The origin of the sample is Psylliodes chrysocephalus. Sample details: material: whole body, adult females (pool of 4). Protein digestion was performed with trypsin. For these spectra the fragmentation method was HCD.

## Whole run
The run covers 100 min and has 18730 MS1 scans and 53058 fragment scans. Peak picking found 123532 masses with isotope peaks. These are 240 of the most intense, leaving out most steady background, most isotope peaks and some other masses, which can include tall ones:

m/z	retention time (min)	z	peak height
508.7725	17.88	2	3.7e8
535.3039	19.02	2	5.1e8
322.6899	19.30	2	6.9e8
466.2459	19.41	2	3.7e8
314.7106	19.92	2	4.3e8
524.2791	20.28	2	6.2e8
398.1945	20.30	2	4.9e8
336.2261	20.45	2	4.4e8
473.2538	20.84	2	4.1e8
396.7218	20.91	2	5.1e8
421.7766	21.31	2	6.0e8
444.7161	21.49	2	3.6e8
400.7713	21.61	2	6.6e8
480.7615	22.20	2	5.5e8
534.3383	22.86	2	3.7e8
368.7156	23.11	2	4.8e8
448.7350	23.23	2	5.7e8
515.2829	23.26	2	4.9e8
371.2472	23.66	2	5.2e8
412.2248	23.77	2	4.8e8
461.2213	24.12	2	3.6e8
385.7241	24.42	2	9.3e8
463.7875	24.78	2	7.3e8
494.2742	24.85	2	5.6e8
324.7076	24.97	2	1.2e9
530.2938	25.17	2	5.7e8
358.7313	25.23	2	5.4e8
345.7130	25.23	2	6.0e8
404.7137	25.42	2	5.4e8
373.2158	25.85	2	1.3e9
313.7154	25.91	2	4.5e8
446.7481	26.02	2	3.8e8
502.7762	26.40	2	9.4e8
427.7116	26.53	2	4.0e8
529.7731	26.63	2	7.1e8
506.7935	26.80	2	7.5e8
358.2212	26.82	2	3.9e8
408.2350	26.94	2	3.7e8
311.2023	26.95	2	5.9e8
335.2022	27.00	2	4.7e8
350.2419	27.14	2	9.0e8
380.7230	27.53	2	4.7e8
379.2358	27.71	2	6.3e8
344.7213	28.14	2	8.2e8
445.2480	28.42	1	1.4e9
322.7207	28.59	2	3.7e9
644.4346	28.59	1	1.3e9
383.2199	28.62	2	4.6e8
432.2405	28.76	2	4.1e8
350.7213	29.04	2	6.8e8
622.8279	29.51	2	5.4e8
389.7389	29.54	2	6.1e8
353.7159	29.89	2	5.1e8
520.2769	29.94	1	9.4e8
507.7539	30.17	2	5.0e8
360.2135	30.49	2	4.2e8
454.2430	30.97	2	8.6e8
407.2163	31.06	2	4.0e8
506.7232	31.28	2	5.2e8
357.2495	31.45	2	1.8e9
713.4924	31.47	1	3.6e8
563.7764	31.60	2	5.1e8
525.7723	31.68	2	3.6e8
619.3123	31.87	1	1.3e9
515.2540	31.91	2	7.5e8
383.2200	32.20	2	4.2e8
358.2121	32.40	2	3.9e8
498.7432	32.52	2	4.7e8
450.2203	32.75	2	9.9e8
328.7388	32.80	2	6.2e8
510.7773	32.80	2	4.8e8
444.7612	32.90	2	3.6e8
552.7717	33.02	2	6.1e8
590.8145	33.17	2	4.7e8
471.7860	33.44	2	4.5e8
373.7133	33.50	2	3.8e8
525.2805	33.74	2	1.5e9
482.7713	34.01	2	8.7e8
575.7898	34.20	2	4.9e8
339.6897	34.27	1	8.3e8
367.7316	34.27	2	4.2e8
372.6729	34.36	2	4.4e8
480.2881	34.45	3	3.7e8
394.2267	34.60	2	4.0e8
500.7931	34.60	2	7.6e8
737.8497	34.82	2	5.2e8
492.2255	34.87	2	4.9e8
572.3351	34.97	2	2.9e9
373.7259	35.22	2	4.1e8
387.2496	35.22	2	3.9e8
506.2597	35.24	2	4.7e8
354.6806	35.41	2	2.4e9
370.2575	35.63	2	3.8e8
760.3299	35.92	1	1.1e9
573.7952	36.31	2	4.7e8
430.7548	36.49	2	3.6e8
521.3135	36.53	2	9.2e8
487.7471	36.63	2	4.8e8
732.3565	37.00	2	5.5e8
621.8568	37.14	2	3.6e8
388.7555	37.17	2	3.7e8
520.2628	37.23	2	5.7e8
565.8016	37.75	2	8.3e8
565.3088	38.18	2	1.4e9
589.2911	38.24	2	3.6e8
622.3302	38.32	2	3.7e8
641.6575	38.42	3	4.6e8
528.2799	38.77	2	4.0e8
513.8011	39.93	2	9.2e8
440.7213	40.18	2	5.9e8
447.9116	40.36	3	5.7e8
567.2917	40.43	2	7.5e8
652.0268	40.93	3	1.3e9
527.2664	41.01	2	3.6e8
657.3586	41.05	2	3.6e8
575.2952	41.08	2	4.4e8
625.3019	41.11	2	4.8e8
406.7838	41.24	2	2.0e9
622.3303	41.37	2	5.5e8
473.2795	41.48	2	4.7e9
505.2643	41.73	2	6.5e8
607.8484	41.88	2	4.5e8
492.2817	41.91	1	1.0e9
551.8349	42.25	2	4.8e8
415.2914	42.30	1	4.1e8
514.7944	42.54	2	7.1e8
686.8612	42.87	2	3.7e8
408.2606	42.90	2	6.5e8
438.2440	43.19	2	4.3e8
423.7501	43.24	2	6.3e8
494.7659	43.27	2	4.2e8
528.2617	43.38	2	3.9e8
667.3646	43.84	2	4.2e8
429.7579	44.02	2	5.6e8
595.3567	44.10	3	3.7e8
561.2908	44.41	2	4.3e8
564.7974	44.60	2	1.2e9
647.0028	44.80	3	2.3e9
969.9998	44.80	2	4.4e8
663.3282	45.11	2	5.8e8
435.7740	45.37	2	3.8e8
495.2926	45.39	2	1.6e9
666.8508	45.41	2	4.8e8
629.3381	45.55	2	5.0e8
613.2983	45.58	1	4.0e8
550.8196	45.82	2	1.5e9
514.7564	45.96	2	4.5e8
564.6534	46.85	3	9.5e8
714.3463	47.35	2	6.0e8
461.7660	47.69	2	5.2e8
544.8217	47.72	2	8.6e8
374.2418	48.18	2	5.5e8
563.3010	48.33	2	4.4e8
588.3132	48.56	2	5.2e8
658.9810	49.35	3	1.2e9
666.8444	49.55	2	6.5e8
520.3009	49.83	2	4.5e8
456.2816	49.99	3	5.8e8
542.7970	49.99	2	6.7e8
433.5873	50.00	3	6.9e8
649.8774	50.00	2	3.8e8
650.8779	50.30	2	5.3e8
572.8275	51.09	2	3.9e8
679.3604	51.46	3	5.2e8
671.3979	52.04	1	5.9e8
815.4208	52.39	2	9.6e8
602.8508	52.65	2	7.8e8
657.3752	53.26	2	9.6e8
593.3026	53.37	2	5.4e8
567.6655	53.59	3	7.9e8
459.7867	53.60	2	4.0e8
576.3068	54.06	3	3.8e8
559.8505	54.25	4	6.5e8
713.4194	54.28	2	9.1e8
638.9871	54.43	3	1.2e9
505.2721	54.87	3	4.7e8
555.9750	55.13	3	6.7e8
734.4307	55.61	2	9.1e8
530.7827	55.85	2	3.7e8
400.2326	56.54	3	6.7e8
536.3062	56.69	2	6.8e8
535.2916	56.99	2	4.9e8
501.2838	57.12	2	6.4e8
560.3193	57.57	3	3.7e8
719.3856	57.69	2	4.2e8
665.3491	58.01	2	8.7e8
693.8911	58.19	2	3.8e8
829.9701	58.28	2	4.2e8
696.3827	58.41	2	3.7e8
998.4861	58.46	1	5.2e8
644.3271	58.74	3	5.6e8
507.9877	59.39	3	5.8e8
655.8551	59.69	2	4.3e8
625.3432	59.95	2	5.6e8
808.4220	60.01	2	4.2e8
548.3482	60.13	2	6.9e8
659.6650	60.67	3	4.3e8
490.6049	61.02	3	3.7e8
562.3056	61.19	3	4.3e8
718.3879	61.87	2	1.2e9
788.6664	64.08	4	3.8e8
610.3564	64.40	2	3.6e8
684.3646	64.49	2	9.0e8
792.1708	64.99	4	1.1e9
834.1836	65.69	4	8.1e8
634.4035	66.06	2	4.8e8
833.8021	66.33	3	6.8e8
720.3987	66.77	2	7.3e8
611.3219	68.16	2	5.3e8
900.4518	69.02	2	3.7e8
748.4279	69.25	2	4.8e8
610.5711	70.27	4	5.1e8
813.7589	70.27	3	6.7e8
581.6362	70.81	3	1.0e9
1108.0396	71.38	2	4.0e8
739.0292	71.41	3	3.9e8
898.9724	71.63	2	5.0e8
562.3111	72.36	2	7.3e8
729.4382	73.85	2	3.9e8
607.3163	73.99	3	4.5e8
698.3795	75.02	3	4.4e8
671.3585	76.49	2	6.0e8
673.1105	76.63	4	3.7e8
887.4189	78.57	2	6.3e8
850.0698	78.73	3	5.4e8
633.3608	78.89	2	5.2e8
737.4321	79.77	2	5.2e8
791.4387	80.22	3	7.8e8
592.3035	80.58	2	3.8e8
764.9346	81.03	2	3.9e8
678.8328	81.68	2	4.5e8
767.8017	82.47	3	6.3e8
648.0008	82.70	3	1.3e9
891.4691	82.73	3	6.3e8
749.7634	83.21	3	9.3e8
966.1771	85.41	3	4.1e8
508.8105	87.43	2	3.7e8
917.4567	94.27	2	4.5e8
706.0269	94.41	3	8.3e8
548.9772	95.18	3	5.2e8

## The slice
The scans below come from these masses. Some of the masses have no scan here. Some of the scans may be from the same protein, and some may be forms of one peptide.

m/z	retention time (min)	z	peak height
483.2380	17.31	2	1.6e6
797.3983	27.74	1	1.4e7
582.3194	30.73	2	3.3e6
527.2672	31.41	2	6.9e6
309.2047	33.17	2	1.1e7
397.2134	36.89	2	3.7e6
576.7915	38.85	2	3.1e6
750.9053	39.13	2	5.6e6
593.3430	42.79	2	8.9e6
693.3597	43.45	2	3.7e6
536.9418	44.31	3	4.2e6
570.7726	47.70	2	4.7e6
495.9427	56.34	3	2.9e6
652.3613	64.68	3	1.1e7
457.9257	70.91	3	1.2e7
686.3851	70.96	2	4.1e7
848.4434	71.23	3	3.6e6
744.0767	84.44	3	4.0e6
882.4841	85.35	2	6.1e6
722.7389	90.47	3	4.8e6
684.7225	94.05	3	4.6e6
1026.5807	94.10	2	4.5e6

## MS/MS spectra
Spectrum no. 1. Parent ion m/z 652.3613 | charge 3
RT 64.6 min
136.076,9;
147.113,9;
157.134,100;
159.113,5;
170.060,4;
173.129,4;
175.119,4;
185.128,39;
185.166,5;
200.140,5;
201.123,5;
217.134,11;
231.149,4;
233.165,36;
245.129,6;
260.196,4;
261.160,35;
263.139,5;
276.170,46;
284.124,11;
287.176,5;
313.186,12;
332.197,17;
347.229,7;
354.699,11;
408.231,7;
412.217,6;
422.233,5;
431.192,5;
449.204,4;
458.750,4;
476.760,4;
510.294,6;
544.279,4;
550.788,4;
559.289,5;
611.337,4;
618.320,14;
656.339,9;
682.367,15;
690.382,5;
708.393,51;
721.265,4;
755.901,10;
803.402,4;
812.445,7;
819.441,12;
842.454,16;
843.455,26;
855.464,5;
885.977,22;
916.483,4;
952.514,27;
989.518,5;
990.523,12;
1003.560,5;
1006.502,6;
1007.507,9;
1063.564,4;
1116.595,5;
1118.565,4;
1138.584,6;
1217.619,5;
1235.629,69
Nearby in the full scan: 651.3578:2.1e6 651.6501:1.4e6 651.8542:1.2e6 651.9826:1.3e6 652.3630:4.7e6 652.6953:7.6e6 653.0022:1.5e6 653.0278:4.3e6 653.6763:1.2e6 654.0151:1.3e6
Assigned peaks:
y1: 147.113
y2: 260.196
y3: 347.229
y4: 510.294
y5: 611.337
y6: 708.393
y6^2+: 354.699
y7: 855.464
y8: 952.514
y8^2+: 476.760
y10: 1138.584
y11: 1235.629
y11^2+: 618.320
y12^2+: 682.367
y13^2+: 755.901
y14^2+: 812.445
y15^2+: 885.977
b2: 185.128
b3: 332.197
b9: 1003.560
y6-H2O: 690.382
y11-H2O: 1217.619
a2: 157.134
int(SI-CO): 173.129
int(SI): 201.123
int(PF-CO): 217.134
int(IF-CO): 233.165
int(PF): 245.129
int(IF): 261.160
int(FK): 276.170
int(PGE): 284.124
int(FIF): 408.231
int(KPGE): 412.217
int(GEPF): 431.192
int(PTYS): 449.204
immonium Y: 136.076
Best candidate: AIFIFKPGEPFPTYSIK
Posterior probability: 99%
From: Phospholipase A-2-activating protein (PSYICH_LOCUS15306, A0A9P0DDT2)

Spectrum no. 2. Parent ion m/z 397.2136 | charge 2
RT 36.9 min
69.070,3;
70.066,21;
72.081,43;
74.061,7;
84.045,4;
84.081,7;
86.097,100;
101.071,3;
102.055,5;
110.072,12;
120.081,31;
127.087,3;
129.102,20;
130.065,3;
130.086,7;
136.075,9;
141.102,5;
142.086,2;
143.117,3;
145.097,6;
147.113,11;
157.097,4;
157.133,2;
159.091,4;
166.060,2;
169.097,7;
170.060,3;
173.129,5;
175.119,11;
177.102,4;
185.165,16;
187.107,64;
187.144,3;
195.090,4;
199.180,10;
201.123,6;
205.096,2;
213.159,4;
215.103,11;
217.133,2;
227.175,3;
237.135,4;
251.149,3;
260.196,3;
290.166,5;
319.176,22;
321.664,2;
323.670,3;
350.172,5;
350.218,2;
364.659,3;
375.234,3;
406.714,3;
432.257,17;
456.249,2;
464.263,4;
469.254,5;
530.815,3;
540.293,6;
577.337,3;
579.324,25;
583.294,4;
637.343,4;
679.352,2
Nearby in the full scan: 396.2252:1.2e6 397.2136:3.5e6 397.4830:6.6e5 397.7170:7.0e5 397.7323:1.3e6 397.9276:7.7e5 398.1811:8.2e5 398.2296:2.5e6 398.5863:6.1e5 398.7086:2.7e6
Assigned peaks:
y1: 175.119
y3: 375.234
y4: 432.257
y5: 579.324
y5^2+: 290.166
b2: 215.103
a2: 187.107
int(SL-CO): 173.129
int(FG-CO): 177.102
int(SL): 201.123
int(FG): 205.096
immonium V: 72.081
immonium L/I: 86.097
immonium F: 120.081
Best candidate: DVFGSLR
Posterior probability: 35%
From: Regulatory protein zeste (PSYICH_LOCUS14759, A0A9P0D6A4), if the peptide is right

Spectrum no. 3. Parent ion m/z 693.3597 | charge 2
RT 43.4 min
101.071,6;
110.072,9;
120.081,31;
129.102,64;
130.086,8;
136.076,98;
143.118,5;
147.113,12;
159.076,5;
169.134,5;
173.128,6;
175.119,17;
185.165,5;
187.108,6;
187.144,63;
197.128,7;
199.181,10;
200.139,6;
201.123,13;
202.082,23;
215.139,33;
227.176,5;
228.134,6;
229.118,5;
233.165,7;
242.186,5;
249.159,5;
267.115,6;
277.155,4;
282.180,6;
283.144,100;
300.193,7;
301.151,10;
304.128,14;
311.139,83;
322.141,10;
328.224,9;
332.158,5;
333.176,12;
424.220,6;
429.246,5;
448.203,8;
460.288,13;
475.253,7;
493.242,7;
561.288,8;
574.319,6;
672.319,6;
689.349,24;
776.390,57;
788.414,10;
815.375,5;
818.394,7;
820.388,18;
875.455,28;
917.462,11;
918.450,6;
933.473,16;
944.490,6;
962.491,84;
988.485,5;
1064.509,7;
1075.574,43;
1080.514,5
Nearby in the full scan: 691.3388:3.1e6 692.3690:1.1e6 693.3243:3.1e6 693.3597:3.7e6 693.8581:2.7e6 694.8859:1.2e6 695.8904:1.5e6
Assigned peaks:
y1: 175.119
y4: 460.288
y7: 776.390
y8: 875.455
y9: 962.491
y10: 1075.574
b2: 311.139
b3: 424.220
b4-H2O: 493.242
a2: 283.144
int(IS-CO): 173.128
int(SV): 187.108
int(TI-CO): 187.144
int(TI-H2O): 197.128
int(IS): 201.123
int(SN): 202.082
int(TI): 215.139
int(ISV-H2O): 282.180
int(ISV): 300.193
int(VSN): 301.151
immonium F: 120.081
immonium Y: 136.076
Best candidate: YFISVSNDATIR
Posterior probability: 99%
From: Phospholipase A-2-activating protein (PSYICH_LOCUS15306, A0A9P0DDT2)

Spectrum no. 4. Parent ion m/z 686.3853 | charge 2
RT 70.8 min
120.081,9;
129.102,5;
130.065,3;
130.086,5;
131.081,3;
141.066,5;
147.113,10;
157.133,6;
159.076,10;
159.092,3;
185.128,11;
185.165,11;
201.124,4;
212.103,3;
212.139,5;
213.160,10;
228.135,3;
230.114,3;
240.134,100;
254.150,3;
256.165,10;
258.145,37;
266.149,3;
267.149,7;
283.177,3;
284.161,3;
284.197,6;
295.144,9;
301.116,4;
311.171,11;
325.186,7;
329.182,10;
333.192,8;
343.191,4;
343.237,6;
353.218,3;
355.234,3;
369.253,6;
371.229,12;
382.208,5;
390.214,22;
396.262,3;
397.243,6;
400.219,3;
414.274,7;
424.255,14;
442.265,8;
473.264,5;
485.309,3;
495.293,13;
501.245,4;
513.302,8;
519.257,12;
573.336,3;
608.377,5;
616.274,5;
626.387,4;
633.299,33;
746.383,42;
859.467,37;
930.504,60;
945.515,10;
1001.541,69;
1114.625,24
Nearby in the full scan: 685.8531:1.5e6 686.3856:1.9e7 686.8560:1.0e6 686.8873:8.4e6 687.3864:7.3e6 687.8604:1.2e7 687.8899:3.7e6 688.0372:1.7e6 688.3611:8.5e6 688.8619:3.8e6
Assigned peaks:
y1: 147.113
y2: 333.192
y3: 390.214
y4: 519.257
y5: 633.299
y6: 746.383
y7: 859.467
y8: 930.504
y9: 1001.541
y10: 1114.625
b2: 159.076
b3: 258.145
b4: 371.229
b5: 442.265
b6: 513.302
b7: 626.387
y1-H2O: 129.102
y1-NH3: 130.086
y4-H2O: 501.245
y5-NH3: 616.274
b2-H2O: 141.066
b3-H2O: 240.134
b4-H2O: 353.218
b5-H2O: 424.255
b6-H2O: 495.293
b7-H2O: 608.377
a2: 131.081
a5: 414.274
a6: 485.309
int(LA-CO): 157.133
int(LA): 185.128
int(VL-CO): 185.165
int(TV): 201.124
int(VL): 213.160
int(LN): 228.135
int(LAA): 256.165
int(VLA): 284.197
int(NEG): 301.116
int(VLAA): 355.234
immonium W: 159.092
Best candidate: GTVLAALLNEGWK
Posterior probability: 99%
From: 4a-hydroxytetrahydrobiopterin dehydratase (PSYICH_LOCUS11305, A0A9P0D1Y1)

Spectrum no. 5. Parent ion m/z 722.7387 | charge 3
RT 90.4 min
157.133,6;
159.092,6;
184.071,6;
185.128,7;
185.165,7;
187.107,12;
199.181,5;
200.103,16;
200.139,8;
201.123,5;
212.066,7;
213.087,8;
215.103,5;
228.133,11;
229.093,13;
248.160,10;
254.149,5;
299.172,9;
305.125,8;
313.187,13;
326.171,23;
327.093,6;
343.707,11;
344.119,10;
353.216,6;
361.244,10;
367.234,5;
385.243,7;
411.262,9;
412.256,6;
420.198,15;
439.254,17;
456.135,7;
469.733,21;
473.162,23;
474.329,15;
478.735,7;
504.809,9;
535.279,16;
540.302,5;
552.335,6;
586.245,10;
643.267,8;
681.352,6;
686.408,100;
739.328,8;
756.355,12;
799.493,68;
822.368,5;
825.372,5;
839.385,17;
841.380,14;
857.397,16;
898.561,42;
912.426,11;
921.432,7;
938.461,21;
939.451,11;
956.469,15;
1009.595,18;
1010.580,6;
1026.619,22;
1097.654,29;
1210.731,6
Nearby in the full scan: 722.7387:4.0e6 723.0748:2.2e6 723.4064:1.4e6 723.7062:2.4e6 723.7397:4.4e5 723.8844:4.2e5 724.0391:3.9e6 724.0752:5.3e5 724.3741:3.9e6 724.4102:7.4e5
Assigned peaks:
y2: 248.160
y3: 361.244
y4: 474.329
y6: 686.408
y6^2+: 343.707
y7: 799.493
y8: 898.561
y9: 1026.619
y10: 1097.654
y11: 1210.731
b2: 229.093
b3: 344.119
b4: 473.162
b5: 586.245
b6: 643.267
b7: 756.355
b8: 857.397
b9: 956.469
y9-NH3: 1009.595
y9-H2O^2+: 504.809
b2-NH3: 212.066
b3-NH3: 327.093
b4-NH3: 456.135
b7-NH3: 739.328
b8-H2O: 839.385
b9-H2O: 938.461
int(LA-CO): 157.133
int(LA): 185.128
int(AQ): 200.103
int(QV-CO): 200.139
int(TV): 201.123
int(PD): 213.087
int(QV): 228.133
int(AQV): 299.172
int(LAQ): 313.187
int(LPD): 326.171
int(IGIT): 385.243
int(VLAQ): 412.256
int(LPDL): 439.254
int(PDLIT): 540.302
Best candidate: NNDEIGITVLAQVLPDLITK
Posterior probability: 99%
From: Phospholipase A-2-activating protein (PSYICH_LOCUS15306, A0A9P0DDT2)

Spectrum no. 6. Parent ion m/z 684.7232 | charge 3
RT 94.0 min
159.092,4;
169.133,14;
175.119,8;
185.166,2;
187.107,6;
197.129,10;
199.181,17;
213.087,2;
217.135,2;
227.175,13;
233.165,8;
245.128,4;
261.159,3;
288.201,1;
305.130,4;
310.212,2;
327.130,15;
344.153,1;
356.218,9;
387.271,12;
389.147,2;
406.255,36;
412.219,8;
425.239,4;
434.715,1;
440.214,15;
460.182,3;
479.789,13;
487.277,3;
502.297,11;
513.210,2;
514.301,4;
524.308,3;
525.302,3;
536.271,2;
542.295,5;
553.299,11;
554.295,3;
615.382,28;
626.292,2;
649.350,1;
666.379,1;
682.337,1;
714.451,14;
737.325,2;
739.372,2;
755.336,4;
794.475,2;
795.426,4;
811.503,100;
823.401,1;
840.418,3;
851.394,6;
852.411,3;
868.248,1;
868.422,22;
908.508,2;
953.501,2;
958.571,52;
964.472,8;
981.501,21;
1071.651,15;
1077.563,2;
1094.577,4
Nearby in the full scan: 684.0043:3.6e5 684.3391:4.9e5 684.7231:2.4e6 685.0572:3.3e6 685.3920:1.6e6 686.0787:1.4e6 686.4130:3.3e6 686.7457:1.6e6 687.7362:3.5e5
Assigned peaks:
y1: 175.119
y2: 288.201
y3: 387.271
y4: 502.297
y5: 615.382
y6: 714.451
y7: 811.503
y7^2+: 406.255
y8: 958.571
y8^2+: 479.789
y9: 1071.651
b2: 227.175
b3: 356.218
b4: 542.295
b7: 868.422
b8: 981.501
b9: 1094.577
y7-NH3: 794.475
b7-NH3: 851.394
b8-NH3: 964.472
b9-NH3: 1077.563
a2: 199.181
a4: 514.301
int(PV-CO): 169.133
int(PV): 197.129
int(PD): 213.087
int(FP-CO): 217.135
int(IF-CO): 233.165
int(FP): 245.128
int(IF): 261.159
int(PVL): 310.212
int(PDN): 327.130
int(PVLD): 425.239
int(PDNI): 440.214
int(WPDN): 513.210
int(PVLDV): 524.308
int(PDNII): 553.299
immonium W: 159.092
Best candidate: LLEWPDNIIFPVLDVIR
Posterior probability: 99%
From: Phospholipase A-2-activating protein (PSYICH_LOCUS15306, A0A9P0DDT2)

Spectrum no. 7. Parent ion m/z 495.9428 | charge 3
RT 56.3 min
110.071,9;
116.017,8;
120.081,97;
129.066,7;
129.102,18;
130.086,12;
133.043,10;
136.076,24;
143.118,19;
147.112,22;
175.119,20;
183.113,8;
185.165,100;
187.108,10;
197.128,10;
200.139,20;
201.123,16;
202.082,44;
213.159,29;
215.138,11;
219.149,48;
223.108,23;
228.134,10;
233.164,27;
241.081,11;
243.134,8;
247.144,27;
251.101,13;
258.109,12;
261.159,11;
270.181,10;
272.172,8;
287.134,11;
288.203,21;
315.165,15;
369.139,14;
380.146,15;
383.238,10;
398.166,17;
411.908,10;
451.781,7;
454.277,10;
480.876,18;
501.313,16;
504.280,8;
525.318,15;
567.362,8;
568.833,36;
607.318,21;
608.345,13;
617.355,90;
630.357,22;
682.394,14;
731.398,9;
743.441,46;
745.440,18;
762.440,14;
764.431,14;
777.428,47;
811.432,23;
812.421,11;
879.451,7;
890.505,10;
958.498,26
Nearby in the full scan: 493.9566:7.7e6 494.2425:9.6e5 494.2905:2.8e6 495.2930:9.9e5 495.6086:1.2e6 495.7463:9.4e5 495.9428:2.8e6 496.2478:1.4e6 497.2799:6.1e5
Assigned peaks:
y1: 147.112
y3: 383.238
y4: 454.277
y5: 567.362
y6: 682.394
y7: 811.432
y8: 958.498
b2: 213.159
y1-H2O: 129.102
y1-NH3: 130.086
a2: 185.165
int(SNL): 315.165
immonium H: 110.071
immonium F: 120.081
Best candidate: LVSNLFEDLAHVK via the M+1 peak
Posterior probability: 99%
From: Regulatory protein zeste (PSYICH_LOCUS14759, A0A9P0D6A4)

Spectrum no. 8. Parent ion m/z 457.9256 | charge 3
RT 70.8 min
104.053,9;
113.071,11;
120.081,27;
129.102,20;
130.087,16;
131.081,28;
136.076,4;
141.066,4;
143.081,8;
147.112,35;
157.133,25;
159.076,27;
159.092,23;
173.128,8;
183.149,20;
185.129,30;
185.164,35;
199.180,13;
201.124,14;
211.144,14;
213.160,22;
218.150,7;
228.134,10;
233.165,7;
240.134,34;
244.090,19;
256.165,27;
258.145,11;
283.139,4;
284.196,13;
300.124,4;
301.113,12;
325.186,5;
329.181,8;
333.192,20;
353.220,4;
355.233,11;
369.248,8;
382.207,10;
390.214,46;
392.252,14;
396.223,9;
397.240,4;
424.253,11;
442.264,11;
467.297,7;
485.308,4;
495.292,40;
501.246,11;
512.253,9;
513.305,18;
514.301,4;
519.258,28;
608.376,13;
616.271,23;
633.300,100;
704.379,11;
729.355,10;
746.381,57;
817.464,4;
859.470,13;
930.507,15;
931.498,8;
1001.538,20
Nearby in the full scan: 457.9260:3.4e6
The same neutral mass as scan 4, in a different charge state and at about the same time. Recurring here: that scan's y2, y3, y4, y5, y6, y7, y8 and y9.
Assigned peaks:
y1: 147.112
y2: 333.192
y3: 390.214
y4: 519.258
y5: 633.300
y6: 746.381
y7: 859.470
y8: 930.507
y9: 1001.538
b2: 159.076
b3: 258.145
b5: 442.264
b6: 513.305
y1-H2O: 129.102
y1-NH3: 130.087
y4-H2O: 501.246
y5-NH3: 616.271
y6-NH3: 729.355
b2-H2O: 141.066
b3-H2O: 240.134
b4-H2O: 353.220
b5-H2O: 424.253
b6-H2O: 495.292
b7-H2O: 608.376
a2: 131.081
a6: 485.308
int(AA): 143.081
int(LA-CO): 157.133
int(TV-CO): 173.128
int(LA): 185.129
int(VL-CO): 185.164
int(TV): 201.124
int(VL): 213.160
int(LN): 228.134
int(LAA): 256.165
int(VLA): 284.196
int(NEG): 301.113
int(VLAA): 355.233
int(LAAL): 369.248
immonium W: 159.092
Best candidate: GTVLAALLNEGWK
Posterior probability: 99%
From: 4a-hydroxytetrahydrobiopterin dehydratase (PSYICH_LOCUS11305, A0A9P0D1Y1)

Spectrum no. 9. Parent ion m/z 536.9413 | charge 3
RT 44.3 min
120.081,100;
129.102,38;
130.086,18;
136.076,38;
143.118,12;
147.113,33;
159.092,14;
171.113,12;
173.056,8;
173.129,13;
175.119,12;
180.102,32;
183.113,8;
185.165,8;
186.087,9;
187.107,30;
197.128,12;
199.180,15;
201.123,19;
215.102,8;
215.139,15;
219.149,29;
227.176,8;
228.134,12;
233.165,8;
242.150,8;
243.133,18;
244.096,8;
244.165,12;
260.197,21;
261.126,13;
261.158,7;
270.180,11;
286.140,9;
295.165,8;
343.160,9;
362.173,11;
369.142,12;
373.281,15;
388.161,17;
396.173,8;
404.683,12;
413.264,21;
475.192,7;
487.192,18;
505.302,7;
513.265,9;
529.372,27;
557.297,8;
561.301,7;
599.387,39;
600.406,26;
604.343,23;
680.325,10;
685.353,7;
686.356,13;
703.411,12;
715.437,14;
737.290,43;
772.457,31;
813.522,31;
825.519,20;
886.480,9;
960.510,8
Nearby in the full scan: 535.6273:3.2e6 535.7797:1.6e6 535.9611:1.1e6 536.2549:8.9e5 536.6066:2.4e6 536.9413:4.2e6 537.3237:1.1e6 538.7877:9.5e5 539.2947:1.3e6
Assigned peaks:
y1: 147.113
y2: 260.197
y3: 373.281
y5: 529.372
y6: 600.406
y7: 715.437
y8: 772.457
b3: 388.161
b4: 475.192
b6: 737.290
y1-H2O: 129.102
y1-NH3: 130.086
int(AGV): 228.134
int(GVI): 270.180
int(VGDA): 343.160
int(FDV): 362.173
int(HSFD): 487.192
immonium F: 120.081
immonium Y: 136.076
Best candidate: SYHSFDVGDAGVILK via the M+1 peak
Posterior probability: 99%
From: Phospholipase A-2-activating protein (PSYICH_LOCUS15306, A0A9P0DDT2)

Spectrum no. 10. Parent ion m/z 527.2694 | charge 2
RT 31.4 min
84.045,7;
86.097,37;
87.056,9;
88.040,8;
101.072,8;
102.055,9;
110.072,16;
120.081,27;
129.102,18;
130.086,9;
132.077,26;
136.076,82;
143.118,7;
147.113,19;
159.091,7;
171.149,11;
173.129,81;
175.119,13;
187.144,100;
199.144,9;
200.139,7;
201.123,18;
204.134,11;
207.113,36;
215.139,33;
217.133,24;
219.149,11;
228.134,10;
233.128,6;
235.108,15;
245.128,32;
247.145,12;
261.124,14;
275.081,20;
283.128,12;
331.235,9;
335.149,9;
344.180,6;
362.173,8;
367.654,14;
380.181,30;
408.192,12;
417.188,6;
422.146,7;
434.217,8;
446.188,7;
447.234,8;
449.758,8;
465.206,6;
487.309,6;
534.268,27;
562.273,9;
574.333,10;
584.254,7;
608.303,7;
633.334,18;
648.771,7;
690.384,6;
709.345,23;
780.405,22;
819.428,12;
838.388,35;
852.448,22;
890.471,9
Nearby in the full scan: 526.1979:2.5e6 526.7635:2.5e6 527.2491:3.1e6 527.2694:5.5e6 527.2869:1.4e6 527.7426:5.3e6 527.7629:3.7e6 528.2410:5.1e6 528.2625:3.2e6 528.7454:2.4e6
Assigned peaks:
y1: 147.113
y3: 331.235
y6: 690.384
y7: 819.428
y8: 890.471
b2: 235.108
y1-H2O: 129.102
y1-NH3: 130.086
a2: 207.113
immonium E-H2O: 84.045
immonium L/I: 86.097
immonium E: 102.055
immonium Y: 136.076
Best candidate: YAEEVMALK
Posterior probability: 99%
From: Phospholipase A-2-activating protein (PSYICH_LOCUS15306, A0A9P0DDT2)

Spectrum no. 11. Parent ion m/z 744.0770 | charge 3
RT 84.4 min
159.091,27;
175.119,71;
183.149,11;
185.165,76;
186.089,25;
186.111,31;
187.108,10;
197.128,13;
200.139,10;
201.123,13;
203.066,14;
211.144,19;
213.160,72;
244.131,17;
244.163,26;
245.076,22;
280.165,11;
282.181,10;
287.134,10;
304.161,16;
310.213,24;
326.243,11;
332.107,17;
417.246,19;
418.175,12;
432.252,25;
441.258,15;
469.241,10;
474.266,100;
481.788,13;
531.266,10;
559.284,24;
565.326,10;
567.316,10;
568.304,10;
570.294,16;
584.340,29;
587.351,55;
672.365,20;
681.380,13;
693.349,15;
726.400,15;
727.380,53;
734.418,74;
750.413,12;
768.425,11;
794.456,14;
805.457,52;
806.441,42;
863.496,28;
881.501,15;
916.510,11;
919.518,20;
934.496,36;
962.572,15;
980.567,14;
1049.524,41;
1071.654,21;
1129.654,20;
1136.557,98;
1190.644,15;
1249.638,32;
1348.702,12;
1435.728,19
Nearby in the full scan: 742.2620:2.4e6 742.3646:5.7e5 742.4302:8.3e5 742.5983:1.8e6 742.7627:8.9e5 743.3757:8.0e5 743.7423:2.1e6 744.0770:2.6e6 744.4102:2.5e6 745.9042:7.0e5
Assigned peaks:
y1: 175.119
y2: 304.161
y3: 417.246
y4: 474.266
y5: 587.351
y6: 734.418
y7: 805.457
y8: 934.496
y9: 1049.524
y10: 1136.557
y11: 1249.638
y12: 1348.702
y13: 1435.728
b2: 213.160
b3: 326.243
b6: 584.340
b9: 881.501
b10: 980.567
y2-NH3: 287.134
b6-NH3: 567.316
b9-H2O: 863.496
b10-H2O: 962.572
a2: 185.165
int(PL-CO): 183.149
int(SV): 187.108
int(LS): 201.123
int(SD): 203.066
int(PL): 211.144
int(DE): 245.076
int(SDE): 332.107
Best candidate: IVLSGNPLSVISDEAFIGLER via the M+1 peak
Posterior probability: 99%
From: Regulatory protein zeste (PSYICH_LOCUS14759, A0A9P0D6A4)

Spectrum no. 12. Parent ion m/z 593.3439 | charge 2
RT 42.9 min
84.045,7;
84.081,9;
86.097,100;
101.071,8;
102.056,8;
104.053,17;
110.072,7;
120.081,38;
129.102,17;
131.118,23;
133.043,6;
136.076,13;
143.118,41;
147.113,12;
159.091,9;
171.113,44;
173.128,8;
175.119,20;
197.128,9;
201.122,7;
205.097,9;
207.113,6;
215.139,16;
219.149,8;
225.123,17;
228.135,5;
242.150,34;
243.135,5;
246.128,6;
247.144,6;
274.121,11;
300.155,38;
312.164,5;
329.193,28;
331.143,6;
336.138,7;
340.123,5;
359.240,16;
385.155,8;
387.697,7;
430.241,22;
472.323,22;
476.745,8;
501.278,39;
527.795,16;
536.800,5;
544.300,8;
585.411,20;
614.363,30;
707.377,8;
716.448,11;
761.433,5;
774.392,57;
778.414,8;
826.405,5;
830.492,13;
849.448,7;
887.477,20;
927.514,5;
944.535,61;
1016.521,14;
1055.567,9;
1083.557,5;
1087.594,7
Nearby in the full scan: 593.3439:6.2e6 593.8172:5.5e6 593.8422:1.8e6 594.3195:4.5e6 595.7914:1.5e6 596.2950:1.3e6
Assigned peaks:
y1: 175.119
y3: 359.240
y4: 472.323
y5: 585.411
y6: 716.448
y7: 830.492
y8: 944.535
y9^2+: 536.800
b2: 242.150
y8-NH3: 927.514
y9-NH3: 1055.567
b2-NH3: 225.123
immonium Q-NH3: 84.045
immonium L/I: 86.097
immonium Q: 101.071
immonium M: 104.053
Best candidate: IQNNMIIALR
Posterior probability: 99%
From: Phospholipase A-2-activating protein (PSYICH_LOCUS15306, A0A9P0DDT2)
Looks chimeric with: GIEIC(+57.02)IATPGR/2 at m/z 593.82, with b2 171.113, b3 300.155, y3 329.193, y4 430.241, y5 501.278, y6 614.363, y7 774.392, y8 887.477, y9 1016.521

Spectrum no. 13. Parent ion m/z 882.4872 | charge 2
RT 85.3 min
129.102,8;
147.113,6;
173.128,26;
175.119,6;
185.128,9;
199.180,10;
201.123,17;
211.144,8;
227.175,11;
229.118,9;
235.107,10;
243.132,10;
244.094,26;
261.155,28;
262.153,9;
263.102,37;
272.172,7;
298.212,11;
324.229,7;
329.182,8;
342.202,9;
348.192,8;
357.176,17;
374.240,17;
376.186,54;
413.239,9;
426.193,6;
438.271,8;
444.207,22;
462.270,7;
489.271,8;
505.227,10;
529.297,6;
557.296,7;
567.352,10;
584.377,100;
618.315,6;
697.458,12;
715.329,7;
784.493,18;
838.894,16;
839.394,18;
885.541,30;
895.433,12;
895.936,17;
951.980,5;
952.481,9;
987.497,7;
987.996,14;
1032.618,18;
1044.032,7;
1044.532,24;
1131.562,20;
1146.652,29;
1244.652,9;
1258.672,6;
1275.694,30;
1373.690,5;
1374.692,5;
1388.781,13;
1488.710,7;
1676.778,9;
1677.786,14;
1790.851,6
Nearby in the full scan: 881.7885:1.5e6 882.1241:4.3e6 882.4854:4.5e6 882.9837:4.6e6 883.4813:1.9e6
Assigned peaks:
y1: 147.113
y2: 261.155
y3: 374.240
y5: 584.377
y6: 697.458
y7: 784.493
y8: 885.541
y10: 1146.652
y11: 1275.694
y12: 1388.781
b2: 263.102
b3: 376.186
b4: 489.271
b5: 618.315
y1-H2O: 129.102
y5-NH3: 567.352
y11-NH3: 1258.672
b6-NH3: 715.329
b12-NH3: 1373.690
a2: 235.107
a3: 348.192
int(SL-CO): 173.128
int(IL-CO): 199.180
int(SL): 201.123
int(LP): 211.144
int(IL): 227.175
int(DI): 229.118
int(LE): 243.132
int(EN): 244.094
int(LPL): 324.229
int(DIL): 342.202
int(LEN): 357.176
int(PLLN): 438.271
b12-NH3 isotope: 1374.692
Best candidate: FDILENFTSLPLLNK
Posterior probability: 99%
From: Phospholipase A-2-activating protein (PSYICH_LOCUS15306, A0A9P0DDT2)

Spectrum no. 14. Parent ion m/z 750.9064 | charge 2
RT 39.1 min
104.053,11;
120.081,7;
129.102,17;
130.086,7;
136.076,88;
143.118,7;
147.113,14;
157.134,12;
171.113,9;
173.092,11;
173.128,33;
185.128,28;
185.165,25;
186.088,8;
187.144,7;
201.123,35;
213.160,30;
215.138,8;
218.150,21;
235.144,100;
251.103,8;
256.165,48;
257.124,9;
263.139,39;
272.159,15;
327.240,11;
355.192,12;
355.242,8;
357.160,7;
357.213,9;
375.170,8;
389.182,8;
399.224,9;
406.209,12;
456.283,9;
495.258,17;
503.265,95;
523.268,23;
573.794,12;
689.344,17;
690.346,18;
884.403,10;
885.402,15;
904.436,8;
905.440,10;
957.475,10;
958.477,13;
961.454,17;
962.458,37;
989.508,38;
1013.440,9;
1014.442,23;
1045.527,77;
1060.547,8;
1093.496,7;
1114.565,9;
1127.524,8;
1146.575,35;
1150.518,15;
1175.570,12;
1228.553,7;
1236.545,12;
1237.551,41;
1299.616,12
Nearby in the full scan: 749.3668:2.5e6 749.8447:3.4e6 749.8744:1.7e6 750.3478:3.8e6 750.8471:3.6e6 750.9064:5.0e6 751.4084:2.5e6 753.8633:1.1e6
Assigned peaks:
y4: 406.209
y10: 1045.527
y10^2+: 523.268
y11: 1146.575
y11^2+: 573.794
b2: 185.128
b3: 256.165
b5: 456.283
y4-NH3: 389.182
a2: 157.134
int(AVT): 272.159
Best candidate: ALAVTPSNDIISGSR
Posterior probability: 90%
From: Phospholipase A-2-activating protein (PSYICH_LOCUS15306, A0A9P0DDT2)

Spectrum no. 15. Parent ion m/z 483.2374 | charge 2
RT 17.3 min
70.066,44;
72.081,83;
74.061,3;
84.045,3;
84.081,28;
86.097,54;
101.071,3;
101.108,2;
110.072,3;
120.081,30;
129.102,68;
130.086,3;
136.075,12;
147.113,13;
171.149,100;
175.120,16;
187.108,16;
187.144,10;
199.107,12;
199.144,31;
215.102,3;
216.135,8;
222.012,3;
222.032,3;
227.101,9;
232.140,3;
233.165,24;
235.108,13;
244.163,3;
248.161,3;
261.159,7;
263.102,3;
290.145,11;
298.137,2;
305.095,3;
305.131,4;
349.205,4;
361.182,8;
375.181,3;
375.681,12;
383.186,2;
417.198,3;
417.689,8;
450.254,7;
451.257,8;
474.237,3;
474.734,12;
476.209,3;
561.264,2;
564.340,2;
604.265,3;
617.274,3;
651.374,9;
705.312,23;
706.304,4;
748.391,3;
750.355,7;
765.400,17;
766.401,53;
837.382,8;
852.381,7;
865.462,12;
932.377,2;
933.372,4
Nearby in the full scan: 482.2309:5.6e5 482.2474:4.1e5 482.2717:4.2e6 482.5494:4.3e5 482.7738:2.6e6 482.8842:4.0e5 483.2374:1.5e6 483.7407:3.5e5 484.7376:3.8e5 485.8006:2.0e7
Assigned peaks:
y1: 175.120
y2: 232.140
y3: 361.182
y4: 476.209
y5: 604.265
y6: 705.312
y7: 852.381
b2: 261.159
y7-H2O^2+: 417.689
a2: 233.165
immonium T: 74.061
immonium E-H2O: 84.045
immonium L/I: 86.097
immonium Q: 101.071
immonium F: 120.081
Best candidate: IFTQDEGR
Posterior probability: 95%
From: Phospholipase A-2-activating protein (PSYICH_LOCUS15306, A0A9P0DDT2)

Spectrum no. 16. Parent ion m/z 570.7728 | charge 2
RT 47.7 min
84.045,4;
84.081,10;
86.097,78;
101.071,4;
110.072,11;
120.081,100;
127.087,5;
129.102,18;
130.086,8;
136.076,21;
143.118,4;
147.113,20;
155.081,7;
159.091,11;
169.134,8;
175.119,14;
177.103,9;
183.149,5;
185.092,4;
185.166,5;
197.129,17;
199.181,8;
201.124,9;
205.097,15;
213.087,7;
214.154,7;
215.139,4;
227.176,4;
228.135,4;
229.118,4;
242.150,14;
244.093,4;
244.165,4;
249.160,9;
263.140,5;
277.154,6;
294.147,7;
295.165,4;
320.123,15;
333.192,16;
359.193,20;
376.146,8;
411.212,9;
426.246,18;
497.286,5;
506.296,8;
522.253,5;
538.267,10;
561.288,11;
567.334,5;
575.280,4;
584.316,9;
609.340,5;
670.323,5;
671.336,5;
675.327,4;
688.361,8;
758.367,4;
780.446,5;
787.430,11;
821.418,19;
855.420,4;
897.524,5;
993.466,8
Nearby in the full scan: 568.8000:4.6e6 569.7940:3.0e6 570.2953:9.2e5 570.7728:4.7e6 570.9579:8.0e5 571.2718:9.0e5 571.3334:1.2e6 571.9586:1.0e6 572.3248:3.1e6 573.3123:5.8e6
Assigned peaks:
y1: 147.113
y2: 333.192
y4: 609.340
y6: 821.418
y6^2+: 411.212
y8: 993.466
b2: 205.097
b3: 320.123
y1-H2O: 129.102
y1-NH3: 130.086
a2: 177.103
int(DP-CO): 185.092
int(DP): 213.087
int(YI-CO): 249.160
int(YI): 277.154
immonium K-NH3: 84.081
immonium L/I: 86.097
immonium F: 120.081
immonium Y: 136.076
immonium W: 159.091
Best candidate: FGDPDYIWK
Posterior probability: 99%
From: Large ribosomal subunit protein bL32m (PSYICH_LOCUS13617, A0A9P0GJC9)

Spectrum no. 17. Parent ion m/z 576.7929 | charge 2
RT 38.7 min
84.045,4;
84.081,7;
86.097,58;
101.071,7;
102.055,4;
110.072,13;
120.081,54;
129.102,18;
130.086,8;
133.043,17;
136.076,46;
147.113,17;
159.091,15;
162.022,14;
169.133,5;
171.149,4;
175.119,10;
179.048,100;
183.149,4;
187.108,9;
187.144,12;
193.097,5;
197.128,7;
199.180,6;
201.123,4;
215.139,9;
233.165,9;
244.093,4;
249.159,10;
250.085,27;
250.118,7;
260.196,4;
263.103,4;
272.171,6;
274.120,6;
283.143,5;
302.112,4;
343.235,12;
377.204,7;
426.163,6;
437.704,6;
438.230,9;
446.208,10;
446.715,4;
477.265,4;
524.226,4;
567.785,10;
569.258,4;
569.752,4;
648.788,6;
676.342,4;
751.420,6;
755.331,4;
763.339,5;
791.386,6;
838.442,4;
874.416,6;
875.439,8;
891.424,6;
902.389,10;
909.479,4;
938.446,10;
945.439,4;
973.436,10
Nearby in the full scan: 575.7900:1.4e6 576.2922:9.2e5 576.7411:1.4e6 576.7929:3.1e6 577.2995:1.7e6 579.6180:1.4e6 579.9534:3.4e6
Assigned peaks:
y1: 147.113
y3: 343.235
y7: 751.420
y8: 838.442
y9: 909.479
b2: 244.093
y1-H2O: 129.102
y1-NH3: 130.086
a1: 101.071
parent-H2O^2+: 567.785
immonium Q-NH3: 84.045
immonium K-NH3: 84.081
immonium F: 120.081
Best candidate: QDASGGFFPVK
Posterior probability: 40%
From: Phospholipase A-2-activating protein (PSYICH_LOCUS15306, A0A9P0DDT2), if the peptide is right

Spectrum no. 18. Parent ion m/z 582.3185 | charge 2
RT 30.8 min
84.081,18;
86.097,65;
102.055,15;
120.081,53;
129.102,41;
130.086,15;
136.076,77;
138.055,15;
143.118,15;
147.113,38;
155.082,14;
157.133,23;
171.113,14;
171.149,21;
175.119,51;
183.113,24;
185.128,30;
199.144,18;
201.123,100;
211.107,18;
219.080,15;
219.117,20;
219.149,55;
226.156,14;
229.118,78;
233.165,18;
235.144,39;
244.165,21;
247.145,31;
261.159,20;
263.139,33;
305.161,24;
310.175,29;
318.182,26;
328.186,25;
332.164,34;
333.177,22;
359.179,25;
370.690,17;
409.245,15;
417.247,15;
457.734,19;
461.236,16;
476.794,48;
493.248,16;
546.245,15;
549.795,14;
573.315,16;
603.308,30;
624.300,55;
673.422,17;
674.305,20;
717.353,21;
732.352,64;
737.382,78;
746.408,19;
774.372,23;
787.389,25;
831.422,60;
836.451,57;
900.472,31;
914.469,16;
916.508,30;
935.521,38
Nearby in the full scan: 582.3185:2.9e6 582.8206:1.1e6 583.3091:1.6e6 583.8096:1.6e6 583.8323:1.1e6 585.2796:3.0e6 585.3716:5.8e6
Assigned peaks:
y1: 147.113
y3: 333.177
y4: 461.236
y5: 624.300
y6: 737.382
y7: 836.451
y8: 935.521
b2: 229.118
b3: 328.186
y1-H2O: 129.102
y1-NH3: 130.086
b2-H2O: 211.107
b3-H2O: 310.175
b4-H2O: 409.245
a1: 102.055
a2: 201.123
parent-H2O^2+: 573.315
immonium K-NH3: 84.081
immonium L/I: 86.097
immonium Y: 136.076
Best candidate: EVVVLYQGEK
Posterior probability: 99%
From: Large ribosomal subunit protein bL32m (PSYICH_LOCUS13617, A0A9P0GJC9)
Looks chimeric with: VYLLQC(+57.02)PNR/2 at m/z 581.81, with y1 175.119, b2 263.139, y4 546.245, y5 674.305, y6 787.389, y7 900.472

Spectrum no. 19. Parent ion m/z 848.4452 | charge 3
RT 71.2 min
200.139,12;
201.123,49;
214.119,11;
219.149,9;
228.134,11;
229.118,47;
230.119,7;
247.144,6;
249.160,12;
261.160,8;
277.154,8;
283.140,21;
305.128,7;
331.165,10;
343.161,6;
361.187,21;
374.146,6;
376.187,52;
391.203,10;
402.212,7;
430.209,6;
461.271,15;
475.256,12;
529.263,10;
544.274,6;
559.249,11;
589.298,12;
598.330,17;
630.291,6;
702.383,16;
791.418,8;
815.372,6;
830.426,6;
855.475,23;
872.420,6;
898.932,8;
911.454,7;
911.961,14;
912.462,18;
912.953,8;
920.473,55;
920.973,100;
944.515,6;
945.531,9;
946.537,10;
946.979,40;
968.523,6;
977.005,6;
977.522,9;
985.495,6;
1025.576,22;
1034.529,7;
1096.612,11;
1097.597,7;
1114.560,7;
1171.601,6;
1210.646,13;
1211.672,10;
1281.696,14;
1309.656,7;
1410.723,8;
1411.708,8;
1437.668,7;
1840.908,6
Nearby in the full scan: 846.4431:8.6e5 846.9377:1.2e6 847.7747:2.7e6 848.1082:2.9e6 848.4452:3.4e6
Assigned peaks:
y4: 461.271
y5: 598.330
y8: 855.475
y10: 1025.576
y11: 1096.612
y12: 1210.646
y13: 1281.696
y14: 1410.723
y18^2+: 920.473
y19^2+: 977.005
b2: 229.118
b3: 376.187
b4: 475.256
b5: 589.298
b6: 702.383
y18-H2O^2+: 911.454
y18-NH3^2+: 911.961
b10-NH3: 1114.560
a2: 201.123
int(NI-CO): 200.139
int(VN): 214.119
int(FV-CO): 219.149
int(NI): 228.134
int(FV): 247.144
int(LF): 261.160
int(PAN): 283.140
int(FVN): 361.187
int(PANF): 430.209
int(PANFE): 559.249
int(PANFEA): 630.291
y18-NH3^2+ isotope: 912.462
y18^2+ isotope: 920.973
Best candidate: DLFVNIPANFEANAGIGSIHSNIK via the M+2 peak
Posterior probability: 85%
Could also be: DLFVNIPAN(+0.98)FEANAGIGSIHSNIK via the M+1 peak 10%
From: Regulatory protein zeste (PSYICH_LOCUS14759, A0A9P0D6A4)

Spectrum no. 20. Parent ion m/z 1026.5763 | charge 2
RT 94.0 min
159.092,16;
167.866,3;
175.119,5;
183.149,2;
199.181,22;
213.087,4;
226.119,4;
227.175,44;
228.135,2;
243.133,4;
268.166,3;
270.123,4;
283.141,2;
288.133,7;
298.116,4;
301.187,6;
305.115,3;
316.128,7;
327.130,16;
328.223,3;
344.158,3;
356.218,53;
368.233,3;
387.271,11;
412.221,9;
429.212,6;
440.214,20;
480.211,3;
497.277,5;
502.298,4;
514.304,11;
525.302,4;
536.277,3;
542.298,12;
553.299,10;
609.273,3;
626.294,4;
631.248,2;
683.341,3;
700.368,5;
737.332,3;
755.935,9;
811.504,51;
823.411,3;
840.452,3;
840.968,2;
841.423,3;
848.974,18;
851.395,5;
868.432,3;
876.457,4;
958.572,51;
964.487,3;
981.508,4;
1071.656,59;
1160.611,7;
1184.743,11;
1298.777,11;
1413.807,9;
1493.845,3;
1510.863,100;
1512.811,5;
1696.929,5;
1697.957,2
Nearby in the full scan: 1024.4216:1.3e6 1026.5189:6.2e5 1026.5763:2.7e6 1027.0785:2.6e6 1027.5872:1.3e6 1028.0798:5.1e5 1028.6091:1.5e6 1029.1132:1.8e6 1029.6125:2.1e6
Same neutral mass as scan 6, in a different charge state and at about the same time. Shared peaks include that scan's b4, b8, y1, y3, y4, y7, y8 and y9.
Assigned peaks:
y1: 175.119
y3: 387.271
y4: 502.298
y7: 811.504
y8: 958.572
y9: 1071.656
y10: 1184.743
y11: 1298.777
y12: 1413.807
y13: 1510.863
y13^2+: 755.935
y14: 1696.929
y14^2+: 848.974
b2: 227.175
b3: 356.218
b4: 542.298
b8: 981.508
y13-NH3: 1493.845
b7-NH3: 851.395
a2: 199.181
a3: 328.223
a4: 514.304
int(PD): 213.087
int(NI): 228.135
int(LE): 243.133
int(EW-CO): 288.133
int(EW-H2O): 298.116
int(EW): 316.128
int(PDN): 327.130
int(LEW): 429.212
int(PDNI): 440.214
int(PDNII): 553.299
int(PDNIIF): 700.368
immonium W: 159.092
Best candidate: LLEWPDNIIFPVLDVIR
Posterior probability: 99%
From: Phospholipase A-2-activating protein (PSYICH_LOCUS15306, A0A9P0DDT2)

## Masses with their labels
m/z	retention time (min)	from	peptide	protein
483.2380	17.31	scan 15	IFTQDEGR	Phospholipase A-2-activating protein (A0A9P0DDT2)
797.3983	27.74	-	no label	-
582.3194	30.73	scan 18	EVVVLYQGEK	Large ribosomal subunit protein bL32m (A0A9P0GJC9)
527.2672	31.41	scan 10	YAEEVMALK	Phospholipase A-2-activating protein (A0A9P0DDT2)
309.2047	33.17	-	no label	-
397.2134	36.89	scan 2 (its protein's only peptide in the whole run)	DVFGSLR (only a guess)	Regulatory protein zeste (A0A9P0D6A4), if the peptide is right (rests on one peptide)
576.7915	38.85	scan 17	QDASGGFFPVK (only a guess)	Phospholipase A-2-activating protein (A0A9P0DDT2), if the peptide is right
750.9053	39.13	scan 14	ALAVTPSNDIISGSR	Phospholipase A-2-activating protein (A0A9P0DDT2)
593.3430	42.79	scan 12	IQNNMIIALR	Phospholipase A-2-activating protein (A0A9P0DDT2)
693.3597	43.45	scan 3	YFISVSNDATIR	Phospholipase A-2-activating protein (A0A9P0DDT2)
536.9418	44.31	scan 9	SYHSFDVGDAGVILK via the M+1 peak	Phospholipase A-2-activating protein (A0A9P0DDT2)
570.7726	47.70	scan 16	FGDPDYIWK	Large ribosomal subunit protein bL32m (A0A9P0GJC9)
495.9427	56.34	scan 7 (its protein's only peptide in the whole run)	LVSNLFEDLAHVK via the M+1 peak	Regulatory protein zeste (A0A9P0D6A4) (rests on one peptide)
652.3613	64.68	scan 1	AIFIFKPGEPFPTYSIK	Phospholipase A-2-activating protein (A0A9P0DDT2)
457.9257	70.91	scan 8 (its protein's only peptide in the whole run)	GTVLAALLNEGWK	4a-hydroxytetrahydrobiopterin dehydratase (A0A9P0D1Y1) (rests on one peptide)
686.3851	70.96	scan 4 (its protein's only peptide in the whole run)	GTVLAALLNEGWK	4a-hydroxytetrahydrobiopterin dehydratase (A0A9P0D1Y1) (rests on one peptide)
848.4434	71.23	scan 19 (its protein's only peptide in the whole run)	DLFVNIPANFEANAGIGSIHSNIK via the M+2 peak	Regulatory protein zeste (A0A9P0D6A4) (rests on one peptide)
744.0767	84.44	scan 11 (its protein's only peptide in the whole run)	IVLSGNPLSVISDEAFIGLER via the M+1 peak	Regulatory protein zeste (A0A9P0D6A4) (rests on one peptide)
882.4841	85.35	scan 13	FDILENFTSLPLLNK	Phospholipase A-2-activating protein (A0A9P0DDT2)
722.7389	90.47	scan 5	NNDEIGITVLAQVLPDLITK	Phospholipase A-2-activating protein (A0A9P0DDT2)
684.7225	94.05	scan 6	LLEWPDNIIFPVLDVIR	Phospholipase A-2-activating protein (A0A9P0DDT2)
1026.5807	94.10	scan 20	LLEWPDNIIFPVLDVIR	Phospholipase A-2-activating protein (A0A9P0DDT2)

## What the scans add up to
- Scans 1, 3, 5, 6, 9, 10, 12, 13, 14, 15 and 20: 10 peptides of Phospholipase A-2-activating protein (PSYICH_LOCUS15306, A0A9P0DDT2). These scans cover residues 20-34, 88-104, 206-217, 300-307, 317-325, 548-562, 606-622, 656-665, 685-699 and 719-738 of its 806 residues. Scan 17 may belong here too.
- Scans 7, 11 and 19: 3 peptides of Regulatory protein zeste (PSYICH_LOCUS14759, A0A9P0D6A4). These scans cover residues 336-356, 843-866 and 1253-1265 of its 1400 residues. Scan 2 may belong here too.
- Scans 16 and 18: 2 peptides of Large ribosomal subunit protein bL32m (PSYICH_LOCUS13617, A0A9P0GJC9). These scans cover residues 79-87 and 141-150 of its 198 residues.